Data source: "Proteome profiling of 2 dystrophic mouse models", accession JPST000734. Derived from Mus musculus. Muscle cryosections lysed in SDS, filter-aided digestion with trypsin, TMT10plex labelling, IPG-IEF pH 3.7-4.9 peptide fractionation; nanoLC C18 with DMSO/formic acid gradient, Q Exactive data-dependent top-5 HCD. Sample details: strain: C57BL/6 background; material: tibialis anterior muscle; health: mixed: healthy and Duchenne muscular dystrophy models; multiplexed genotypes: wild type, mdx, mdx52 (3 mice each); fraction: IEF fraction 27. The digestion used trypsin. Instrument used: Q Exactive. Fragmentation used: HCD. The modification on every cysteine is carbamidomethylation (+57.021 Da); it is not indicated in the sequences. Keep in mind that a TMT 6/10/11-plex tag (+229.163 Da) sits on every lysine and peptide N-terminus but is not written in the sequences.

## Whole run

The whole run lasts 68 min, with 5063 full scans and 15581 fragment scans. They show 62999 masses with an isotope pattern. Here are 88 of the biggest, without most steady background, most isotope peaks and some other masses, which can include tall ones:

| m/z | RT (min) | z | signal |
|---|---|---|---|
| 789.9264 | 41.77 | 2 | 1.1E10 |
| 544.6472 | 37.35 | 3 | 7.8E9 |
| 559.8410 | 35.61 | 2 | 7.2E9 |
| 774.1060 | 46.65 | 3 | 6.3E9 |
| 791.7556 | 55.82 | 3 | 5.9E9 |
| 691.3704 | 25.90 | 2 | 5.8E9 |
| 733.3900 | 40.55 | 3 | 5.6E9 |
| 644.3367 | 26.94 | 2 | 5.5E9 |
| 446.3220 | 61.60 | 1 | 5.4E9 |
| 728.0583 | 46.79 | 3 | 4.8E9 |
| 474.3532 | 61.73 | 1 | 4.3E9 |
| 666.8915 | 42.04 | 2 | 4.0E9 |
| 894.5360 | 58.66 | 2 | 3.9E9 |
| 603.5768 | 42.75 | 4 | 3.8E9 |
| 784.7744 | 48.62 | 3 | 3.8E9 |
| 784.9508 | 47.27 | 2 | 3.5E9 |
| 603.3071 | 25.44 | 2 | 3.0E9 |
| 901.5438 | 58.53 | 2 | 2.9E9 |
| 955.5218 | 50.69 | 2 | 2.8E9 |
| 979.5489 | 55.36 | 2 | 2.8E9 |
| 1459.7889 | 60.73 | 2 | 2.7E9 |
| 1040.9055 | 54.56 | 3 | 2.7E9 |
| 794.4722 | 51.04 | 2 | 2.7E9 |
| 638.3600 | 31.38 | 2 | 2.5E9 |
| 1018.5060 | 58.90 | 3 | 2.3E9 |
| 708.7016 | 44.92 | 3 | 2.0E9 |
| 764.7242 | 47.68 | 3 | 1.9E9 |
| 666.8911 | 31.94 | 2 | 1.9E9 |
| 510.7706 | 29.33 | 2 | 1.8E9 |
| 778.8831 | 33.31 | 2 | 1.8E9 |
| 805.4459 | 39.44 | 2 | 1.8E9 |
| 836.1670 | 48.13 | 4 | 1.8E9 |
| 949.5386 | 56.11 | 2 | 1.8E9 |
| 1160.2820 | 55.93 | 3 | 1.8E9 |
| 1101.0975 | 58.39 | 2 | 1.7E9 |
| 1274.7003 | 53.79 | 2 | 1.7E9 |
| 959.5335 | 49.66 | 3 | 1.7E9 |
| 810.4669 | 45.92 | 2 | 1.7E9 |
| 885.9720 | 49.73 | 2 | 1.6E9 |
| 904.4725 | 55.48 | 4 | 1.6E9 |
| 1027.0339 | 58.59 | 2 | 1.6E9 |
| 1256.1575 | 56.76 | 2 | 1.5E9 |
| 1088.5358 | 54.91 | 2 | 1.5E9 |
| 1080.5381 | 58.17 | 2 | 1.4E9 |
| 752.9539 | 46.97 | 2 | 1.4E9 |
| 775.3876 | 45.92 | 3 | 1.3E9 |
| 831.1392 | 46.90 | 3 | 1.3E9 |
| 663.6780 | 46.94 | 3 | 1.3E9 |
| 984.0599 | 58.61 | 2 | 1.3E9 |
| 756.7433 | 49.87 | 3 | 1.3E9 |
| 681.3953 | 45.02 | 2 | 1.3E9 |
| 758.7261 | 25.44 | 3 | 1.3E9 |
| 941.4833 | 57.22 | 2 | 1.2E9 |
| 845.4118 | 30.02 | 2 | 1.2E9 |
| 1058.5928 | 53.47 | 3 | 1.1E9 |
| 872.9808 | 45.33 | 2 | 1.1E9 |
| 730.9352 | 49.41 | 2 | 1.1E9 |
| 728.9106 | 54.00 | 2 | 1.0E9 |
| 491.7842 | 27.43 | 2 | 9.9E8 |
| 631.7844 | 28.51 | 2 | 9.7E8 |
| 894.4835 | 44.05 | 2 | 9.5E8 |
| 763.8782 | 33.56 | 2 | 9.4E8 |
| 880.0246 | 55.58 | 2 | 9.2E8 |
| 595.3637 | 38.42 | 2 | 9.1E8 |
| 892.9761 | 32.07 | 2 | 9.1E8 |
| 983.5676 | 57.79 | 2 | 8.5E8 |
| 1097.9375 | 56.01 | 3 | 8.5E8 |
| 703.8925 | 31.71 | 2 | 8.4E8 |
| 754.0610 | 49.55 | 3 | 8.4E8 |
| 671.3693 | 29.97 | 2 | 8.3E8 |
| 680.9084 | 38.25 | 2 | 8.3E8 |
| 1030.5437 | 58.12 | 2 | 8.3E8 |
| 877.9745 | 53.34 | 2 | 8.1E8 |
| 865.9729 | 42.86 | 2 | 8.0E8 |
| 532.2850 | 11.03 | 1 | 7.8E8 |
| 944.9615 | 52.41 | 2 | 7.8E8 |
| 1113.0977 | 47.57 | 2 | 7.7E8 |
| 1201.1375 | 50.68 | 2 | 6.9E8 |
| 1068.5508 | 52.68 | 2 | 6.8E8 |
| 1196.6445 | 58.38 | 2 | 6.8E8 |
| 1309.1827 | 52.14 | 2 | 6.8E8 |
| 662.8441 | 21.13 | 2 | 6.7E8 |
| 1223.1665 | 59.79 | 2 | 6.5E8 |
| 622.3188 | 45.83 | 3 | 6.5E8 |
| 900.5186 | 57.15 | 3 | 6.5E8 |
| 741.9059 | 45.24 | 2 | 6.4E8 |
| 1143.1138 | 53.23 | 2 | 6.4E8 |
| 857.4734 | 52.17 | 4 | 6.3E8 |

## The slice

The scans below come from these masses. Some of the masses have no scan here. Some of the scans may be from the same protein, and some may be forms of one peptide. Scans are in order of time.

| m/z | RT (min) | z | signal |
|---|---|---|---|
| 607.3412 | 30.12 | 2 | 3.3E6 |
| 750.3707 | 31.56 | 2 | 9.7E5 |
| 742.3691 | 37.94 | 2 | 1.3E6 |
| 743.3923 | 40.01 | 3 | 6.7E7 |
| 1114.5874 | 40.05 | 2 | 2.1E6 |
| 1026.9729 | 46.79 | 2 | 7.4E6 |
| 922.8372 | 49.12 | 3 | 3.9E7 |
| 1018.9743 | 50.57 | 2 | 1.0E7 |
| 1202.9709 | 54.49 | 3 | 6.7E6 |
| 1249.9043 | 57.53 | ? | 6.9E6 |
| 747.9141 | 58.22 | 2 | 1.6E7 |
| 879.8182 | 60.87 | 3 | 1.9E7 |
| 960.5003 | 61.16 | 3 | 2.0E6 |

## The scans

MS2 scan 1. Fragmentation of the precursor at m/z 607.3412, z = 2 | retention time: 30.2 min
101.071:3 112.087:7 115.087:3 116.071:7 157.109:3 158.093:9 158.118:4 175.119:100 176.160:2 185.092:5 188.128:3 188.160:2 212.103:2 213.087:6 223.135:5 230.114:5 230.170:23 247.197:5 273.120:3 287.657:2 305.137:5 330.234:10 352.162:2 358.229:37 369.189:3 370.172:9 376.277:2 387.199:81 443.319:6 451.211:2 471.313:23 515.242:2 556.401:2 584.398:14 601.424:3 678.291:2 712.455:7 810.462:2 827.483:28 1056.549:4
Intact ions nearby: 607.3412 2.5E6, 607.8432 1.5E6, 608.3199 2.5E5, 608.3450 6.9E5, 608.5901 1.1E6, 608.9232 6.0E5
Fragment annotation:
- 101.071: imm. Q
- 112.087: imm. R-NH3
- 157.109: y(1)-H2O+
- 158.093: y(1)-NH3+
- 175.119: y(1)+
- 185.092: int. DP-CO
- 213.087: int. DP
- 230.170: whole tag
- 273.120: y(2)-NH3+
- 330.234: a(1)+
- 358.229: b(1)+
- 369.189: y(3)-H2O+
- 370.172: y(3)-NH3+
- 387.199: y(3)+
- 443.319: a(2)+
- 471.313: b(2)+
- 556.401: a(3)+
- 584.398: b(3)+
- 712.455: b(4)+
- 810.462: b(5)-NH3+
- 827.483: b(5)+
Top candidate: QILQDPDR - secure

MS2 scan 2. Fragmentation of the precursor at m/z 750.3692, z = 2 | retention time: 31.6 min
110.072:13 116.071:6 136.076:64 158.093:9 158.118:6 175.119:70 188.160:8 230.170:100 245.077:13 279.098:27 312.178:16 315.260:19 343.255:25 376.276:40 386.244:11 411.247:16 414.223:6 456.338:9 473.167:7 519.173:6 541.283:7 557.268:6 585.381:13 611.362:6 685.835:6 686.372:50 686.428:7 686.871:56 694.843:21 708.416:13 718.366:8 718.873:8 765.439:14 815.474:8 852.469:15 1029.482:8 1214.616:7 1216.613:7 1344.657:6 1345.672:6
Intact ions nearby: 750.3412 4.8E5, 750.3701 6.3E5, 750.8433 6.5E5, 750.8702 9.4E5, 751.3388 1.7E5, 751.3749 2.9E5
Fragment annotation:
- 158.093: y(1)-NH3+
- 175.119: y(1)+
- 230.170: whole tag
- 315.260: a(1)+
- 343.255: b(1)+
- 456.338: b(2)+
- 585.381: b(3)+
- 686.428: b(4)+
- 718.366: precursor-CH4SO++
- 718.873: precursor-CH4SO++ isotope
- 815.474: b(5)+
Top candidate: IIETETM[Oxidation]M[Oxidation]DR - secure

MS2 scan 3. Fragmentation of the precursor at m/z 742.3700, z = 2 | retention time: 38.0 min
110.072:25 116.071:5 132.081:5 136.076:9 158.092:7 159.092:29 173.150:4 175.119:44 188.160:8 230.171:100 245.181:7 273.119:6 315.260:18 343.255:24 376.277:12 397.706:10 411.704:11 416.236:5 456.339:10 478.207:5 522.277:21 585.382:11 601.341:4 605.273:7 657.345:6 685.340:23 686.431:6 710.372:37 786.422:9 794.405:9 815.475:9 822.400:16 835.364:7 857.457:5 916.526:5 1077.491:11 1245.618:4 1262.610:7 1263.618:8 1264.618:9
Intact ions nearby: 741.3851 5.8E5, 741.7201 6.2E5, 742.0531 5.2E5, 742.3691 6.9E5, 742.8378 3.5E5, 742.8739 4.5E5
Against scan 2, this peptide measures about 16.00 Da lighter. The peaks in common include scan 2's b(1)+, b(2)+, b(3)+, b(4)+, b(5)+ and y(1)+.
Fragment annotation:
- 158.092: y(1)-NH3+
- 175.119: y(1)+
- 230.171: whole tag
- 273.119: y(2)-NH3+
- 315.260: a(1)+
- 343.255: b(1)+
- 456.339: b(2)+
- 585.382: b(3)+
- 605.273: y(5)-CH4SO+
- 686.431: b(4)+
- 710.372: precursor-CH4SO++
- 815.475: b(5)+
- 835.364: y(7)-CH4SO+
- 916.526: b(6)+
- 1077.491: y(9)-CH4SO+
- 1245.618: b(9)-CH4SO+
Top candidate: IIETETM[Oxidation]MDR - uncertain; IIETETMM[Oxidation]DR - uncertain
The doubt is over which residue is modified.

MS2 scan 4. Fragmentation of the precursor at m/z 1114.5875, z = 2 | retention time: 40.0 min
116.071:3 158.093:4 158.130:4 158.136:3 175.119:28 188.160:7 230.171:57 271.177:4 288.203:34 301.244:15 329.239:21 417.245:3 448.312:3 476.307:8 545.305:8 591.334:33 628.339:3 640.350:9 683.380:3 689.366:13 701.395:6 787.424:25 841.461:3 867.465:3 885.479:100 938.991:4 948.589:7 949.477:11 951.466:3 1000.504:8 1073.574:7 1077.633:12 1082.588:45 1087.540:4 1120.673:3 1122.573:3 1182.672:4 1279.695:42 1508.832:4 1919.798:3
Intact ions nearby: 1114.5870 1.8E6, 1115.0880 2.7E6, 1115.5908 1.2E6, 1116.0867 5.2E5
Fragment annotation:
- 158.093: y(1)-NH3+
- 175.119: y(1)+
- 230.171: whole tag
- 271.177: y(2)-NH3+
- 288.203: y(2)+
- 301.244: a(1)+
- 329.239: b(1)+
- 417.245: y(3)+
- 448.312: a(2)+
- 476.307: b(2)+
- 545.305: y(5)+
- 591.334: b(3)+
- 628.339: y(6)-CH4SO+
- 689.366: int. DKES
- 885.479: y(9)-CH4SO+
- 948.589: b(4)+
- 949.477: y(9)+
- 1000.504: y(10)-CH4SO+
- 1077.633: b(5)+
- 1082.588: precursor-CH4SO++
- 1087.540: y(11)-CH4SO+
- 1279.695: b(7)+
Top candidate: VFDKESN[Deamidated]GTVM[Oxidation]GAELR - probable

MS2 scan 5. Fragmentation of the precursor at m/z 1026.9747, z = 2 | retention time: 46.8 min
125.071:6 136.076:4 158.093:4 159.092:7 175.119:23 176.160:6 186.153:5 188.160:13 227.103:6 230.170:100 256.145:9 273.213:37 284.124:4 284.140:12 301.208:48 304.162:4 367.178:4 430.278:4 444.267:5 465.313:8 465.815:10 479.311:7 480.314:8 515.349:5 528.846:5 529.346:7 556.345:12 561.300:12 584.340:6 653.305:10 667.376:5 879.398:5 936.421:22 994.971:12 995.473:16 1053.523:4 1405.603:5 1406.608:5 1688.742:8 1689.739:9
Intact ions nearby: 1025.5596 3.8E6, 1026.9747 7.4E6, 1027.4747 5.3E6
Fragment annotation:
- 136.076: imm. Y
- 158.093: y(1)-NH3+
- 159.092: imm. W
- 175.119: y(1)+
- 230.170: whole tag
- 273.213: a(1)+
- 284.124: int. EGP
- 301.208: b(1)+
- 304.162: y(2)+
- 556.345: a(3)+
- 584.340: b(3)+
- 653.305: y(4)+
- 667.376: b(4)-CH4SO+
- 879.398: y(6)+
- 936.421: y(7)+
- 994.971: precursor-CH4SO++
- 995.473: precursor-CH4SO++ isotope
- 1053.523: b(7)-CH4SO+
- 1405.603: y(11)-CH4SO+
- 1406.608: y(11)-CH4SO+ isotope
- 1688.742: y(13)-CH4SO+
- 1689.739: y(13)-CH4SO+ isotope
Top candidate: APWM[Oxidation]EQEGPEYWER - secure

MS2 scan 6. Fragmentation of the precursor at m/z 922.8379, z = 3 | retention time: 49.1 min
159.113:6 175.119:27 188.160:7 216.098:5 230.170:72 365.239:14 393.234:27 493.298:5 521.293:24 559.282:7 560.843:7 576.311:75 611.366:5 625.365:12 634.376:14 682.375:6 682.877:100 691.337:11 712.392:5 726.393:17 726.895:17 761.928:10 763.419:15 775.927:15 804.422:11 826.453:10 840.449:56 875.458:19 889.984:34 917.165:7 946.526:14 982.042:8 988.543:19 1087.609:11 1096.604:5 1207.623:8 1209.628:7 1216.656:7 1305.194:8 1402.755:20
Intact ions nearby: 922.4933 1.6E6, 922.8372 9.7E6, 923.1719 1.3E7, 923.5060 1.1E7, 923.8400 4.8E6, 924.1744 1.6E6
Fragment annotation:
- 175.119: y(1)+
- 216.098: int. NT
- 230.170: whole tag
- 365.239: a(1)+
- 393.234: b(1)+
- 493.298: a(2)+
- 521.293: b(2)+
- 559.282: y(5)-NH3+
- 560.843: b(5)++
- 576.311: y(5)+
- 625.365: b(6)++
- 634.376: b(3)+
- 682.877: b(7)++
- 691.337: y(6)+
- 726.393: b(8)++
- 726.895: b(8)++ isotope
- 763.419: b(4)+
- 775.927: b(9)++
- 804.422: y(7)+
- 840.449: b(10)++
- 875.458: y(8)+
- 889.984: b(11)++
- 917.165: precursor-NH3+++
- 946.526: b(12)++
- 982.042: b(13)++
- 988.543: y(9)+
- 1087.609: y(10)+
- 1216.656: y(11)+
- 1402.755: y(13)+
Top candidate: YQLEKEDSVEVLAIDNTSVR - secure

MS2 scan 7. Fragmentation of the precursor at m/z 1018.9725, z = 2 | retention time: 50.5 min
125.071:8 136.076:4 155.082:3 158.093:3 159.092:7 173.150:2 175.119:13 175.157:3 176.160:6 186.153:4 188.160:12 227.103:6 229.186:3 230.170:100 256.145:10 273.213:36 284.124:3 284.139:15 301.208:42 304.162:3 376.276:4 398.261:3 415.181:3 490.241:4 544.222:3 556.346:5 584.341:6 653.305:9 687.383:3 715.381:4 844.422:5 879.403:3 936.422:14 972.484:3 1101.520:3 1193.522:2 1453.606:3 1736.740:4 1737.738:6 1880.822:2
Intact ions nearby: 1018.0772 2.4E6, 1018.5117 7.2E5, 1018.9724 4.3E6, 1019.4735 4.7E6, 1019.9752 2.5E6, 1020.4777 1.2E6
Relative to scan 5, the neutral mass is about 16.00 Da lighter. The peaks in common include that scan's b(1)+, b(3)+, y(1)+, y(2)+, y(4)+, y(6)+ and y(7)+.
Fragment annotation:
- 136.076: imm. Y
- 155.082: int. GP
- 158.093: y(1)-NH3+
- 159.092: imm. W
- 175.119: y(1)+
- 227.103: int. PE
- 230.170: whole tag
- 256.145: int. PW-CO
- 273.213: a(1)+
- 284.124: int. EGP
- 284.139: int. PW
- 301.208: b(1)+
- 304.162: y(2)+
- 398.261: b(2)+
- 415.181: int. PWM
- 490.241: y(3)+
- 544.222: int. PWME
- 556.346: a(3)+
- 584.341: b(3)+
- 653.305: y(4)+
- 687.383: a(4)+
- 715.381: b(4)+
- 844.422: b(5)+
- 879.403: y(6)+
- 936.422: y(7)+
- 972.484: b(6)+
- 1101.520: b(7)+
- 1193.522: y(9)+
- 1453.606: y(11)+
- 1736.740: y(13)+
- 1737.738: y(13)+ isotope
Top candidate: APWMEQEGPEYWER - secure

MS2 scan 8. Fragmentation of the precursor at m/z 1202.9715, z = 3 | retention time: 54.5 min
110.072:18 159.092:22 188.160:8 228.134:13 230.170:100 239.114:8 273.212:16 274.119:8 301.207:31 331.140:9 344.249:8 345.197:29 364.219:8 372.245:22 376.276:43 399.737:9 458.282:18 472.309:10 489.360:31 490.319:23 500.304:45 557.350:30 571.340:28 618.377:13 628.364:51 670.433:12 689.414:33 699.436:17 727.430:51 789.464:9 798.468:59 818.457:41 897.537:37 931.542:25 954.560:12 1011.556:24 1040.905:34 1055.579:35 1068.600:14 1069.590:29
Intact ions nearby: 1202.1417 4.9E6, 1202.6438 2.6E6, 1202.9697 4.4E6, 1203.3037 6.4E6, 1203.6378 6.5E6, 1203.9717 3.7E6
Fragment annotation:
- 110.072: imm. H
- 159.092: imm. W
- 228.134: int. LN
- 230.170: whole tag
- 239.114: int. TH
- 273.212: a(1)+
- 301.207: b(1)+
- 344.249: a(2)+
- 372.245: b(2)+
- 376.276: y(1)+
- 472.309: a(3)+
- 490.319: y(2)+
- 500.304: b(3)+
- 571.340: b(4)+
- 618.377: y(3)+
- 628.364: b(5)+
- 689.414: y(4)+
- 699.436: a(6)+
- 727.430: b(6)+
- 798.468: b(7)+
- 818.457: y(5)+
- 897.537: b(8)+
- 931.542: y(6)+
- 954.560: b(9)+
- 1068.600: y(7)+
- 1069.590: b(10)+
Top candidate: AAQAGVAVGDWVLNIDGENAGSLTHIEAQNK - secure

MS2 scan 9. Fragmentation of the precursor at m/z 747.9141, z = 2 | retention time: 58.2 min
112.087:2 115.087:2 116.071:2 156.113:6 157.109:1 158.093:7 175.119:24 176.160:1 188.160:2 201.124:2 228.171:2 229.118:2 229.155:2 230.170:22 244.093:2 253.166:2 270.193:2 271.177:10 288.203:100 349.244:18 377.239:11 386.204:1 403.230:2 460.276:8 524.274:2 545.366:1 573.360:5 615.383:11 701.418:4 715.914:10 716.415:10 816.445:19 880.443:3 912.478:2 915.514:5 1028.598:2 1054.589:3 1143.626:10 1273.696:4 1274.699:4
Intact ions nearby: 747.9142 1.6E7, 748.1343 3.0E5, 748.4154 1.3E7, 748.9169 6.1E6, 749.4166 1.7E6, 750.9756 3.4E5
Fragment annotation:
- 112.087: imm. R-NH3
- 157.109: y(1)-H2O+
- 158.093: y(1)-NH3+
- 175.119: y(1)+
- 201.124: int. ID-CO
- 229.118: int. ID
- 230.170: whole tag
- 244.093: int. QD
- 270.193: y(2)-H2O+
- 271.177: y(2)-NH3+
- 288.203: y(2)+
- 349.244: a(1)+
- 377.239: b(1)+
- 386.204: y(3)-NH3+
- 403.230: y(3)+
- 460.276: b(2)-CH4SO+
- 524.274: b(2)+
- 573.360: b(3)-CH4SO+
- 615.383: y(5)+
- 701.418: b(4)-CH4SO+
- 715.914: precursor-CH4SO++
- 716.415: precursor-CH4SO++ isotope
- 816.445: b(5)-CH4SO+
- 880.443: b(5)+
- 915.514: b(6)-CH4SO+
- 1028.598: b(7)-CH4SO+
- 1054.589: y(9)-CH4SO+
- 1143.626: b(8)-CH4SO+
Top candidate: FM[Oxidation]LQDVIDLR - uncertain; FM[Oxidation]LQDVLDLR - uncertain
The I/L forms fit the peaks equally well.

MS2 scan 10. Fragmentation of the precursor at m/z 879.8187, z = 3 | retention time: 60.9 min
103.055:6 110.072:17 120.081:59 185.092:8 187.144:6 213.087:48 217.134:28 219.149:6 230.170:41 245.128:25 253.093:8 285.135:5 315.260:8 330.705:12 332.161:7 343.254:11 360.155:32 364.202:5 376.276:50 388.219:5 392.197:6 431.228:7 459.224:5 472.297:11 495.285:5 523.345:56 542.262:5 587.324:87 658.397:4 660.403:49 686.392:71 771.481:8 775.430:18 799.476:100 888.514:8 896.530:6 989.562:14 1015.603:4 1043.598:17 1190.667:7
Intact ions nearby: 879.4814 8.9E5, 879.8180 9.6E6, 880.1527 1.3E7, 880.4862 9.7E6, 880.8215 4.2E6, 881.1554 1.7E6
Fragment annotation:
- 110.072: imm. H
- 120.081: imm. F
- 185.092: int. PD-CO
- 213.087: int. PD
- 217.134: int. PF-CO
- 230.170: whole tag
- 245.128: int. PF
- 253.093: int. DH
- 285.135: int. HF
- 315.260: a(1)+
- 330.705: y(3)++
- 343.254: b(1)+
- 360.155: int. FPD
- 376.276: y(1)+
- 388.219: y(4)++
- 392.197: int. PFF
- 459.224: int. PDFV
- 472.297: b(2)+
- 495.285: y(6)++
- 523.345: y(2)+
- 587.324: b(3)+
- 658.397: a(4)+
- 660.403: y(3)+
- 686.392: b(4)+
- 771.481: a(5)+
- 775.430: y(4)+
- 799.476: b(5)+
- 888.514: y(5)+
- 896.530: b(6)+
- 989.562: y(6)+
- 1015.603: a(7)+
- 1043.598: b(7)+
- 1190.667: b(8)+
Top candidate: IEDVLPFFPDFVTIDHFK - secure

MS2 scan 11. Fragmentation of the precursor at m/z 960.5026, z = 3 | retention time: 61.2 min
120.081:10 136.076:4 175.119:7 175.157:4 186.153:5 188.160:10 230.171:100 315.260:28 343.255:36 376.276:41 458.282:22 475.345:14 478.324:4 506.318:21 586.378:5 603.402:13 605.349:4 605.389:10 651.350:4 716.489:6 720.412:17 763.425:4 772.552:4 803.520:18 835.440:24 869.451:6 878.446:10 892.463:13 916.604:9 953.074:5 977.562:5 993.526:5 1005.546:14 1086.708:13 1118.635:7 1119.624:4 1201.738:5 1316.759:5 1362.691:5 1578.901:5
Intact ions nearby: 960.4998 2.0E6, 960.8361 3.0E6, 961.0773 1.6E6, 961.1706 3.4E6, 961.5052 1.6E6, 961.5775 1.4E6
Fragment annotation: no assignments
Top candidate: no confident match

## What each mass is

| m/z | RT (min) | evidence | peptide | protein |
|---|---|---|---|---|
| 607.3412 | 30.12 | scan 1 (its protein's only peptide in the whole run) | QILQDPDR | Myo18b (rests on one peptide) |
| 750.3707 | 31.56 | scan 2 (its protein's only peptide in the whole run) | IIETETM[Oxidation]M[Oxidation]DR | Armc8 (rests on one peptide) |
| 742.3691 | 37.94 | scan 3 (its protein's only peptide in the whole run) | IIETETM[Oxidation]MDR (site uncertain) | Armc8 (rests on one peptide) |
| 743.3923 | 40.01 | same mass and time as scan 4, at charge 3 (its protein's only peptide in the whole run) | VFDKESN[Deamidated]GTVM[Oxidation]GAELR | Myl4 (rests on one peptide) |
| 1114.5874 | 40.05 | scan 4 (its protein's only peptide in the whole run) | VFDKESN[Deamidated]GTVM[Oxidation]GAELR | Myl4 (rests on one peptide) |
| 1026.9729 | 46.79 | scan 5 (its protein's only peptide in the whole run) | APWM[Oxidation]EQEGPEYWER | H2-Q10 (or a close relative) (rests on one peptide) |
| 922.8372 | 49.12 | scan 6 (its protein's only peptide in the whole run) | YQLEKEDSVEVLAIDNTSVR | Mmut (rests on one peptide) |
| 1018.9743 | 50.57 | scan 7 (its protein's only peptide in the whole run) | APWMEQEGPEYWER | H2-Q10 (or a close relative) (rests on one peptide) |
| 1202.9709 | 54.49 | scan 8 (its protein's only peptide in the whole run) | AAQAGVAVGDWVLNIDGENAGSLTHIEAQNK | Pdlim7 (rests on one peptide) |
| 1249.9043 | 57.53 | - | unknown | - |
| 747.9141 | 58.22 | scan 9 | FM[Oxidation]LQDVIDLR (I or L uncertain) | Eif4g3 (or a close relative) |
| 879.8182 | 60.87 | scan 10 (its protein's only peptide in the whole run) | IEDVLPFFPDFVTIDHFK | Vps18 (rests on one peptide) |
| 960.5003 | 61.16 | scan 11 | unknown | - |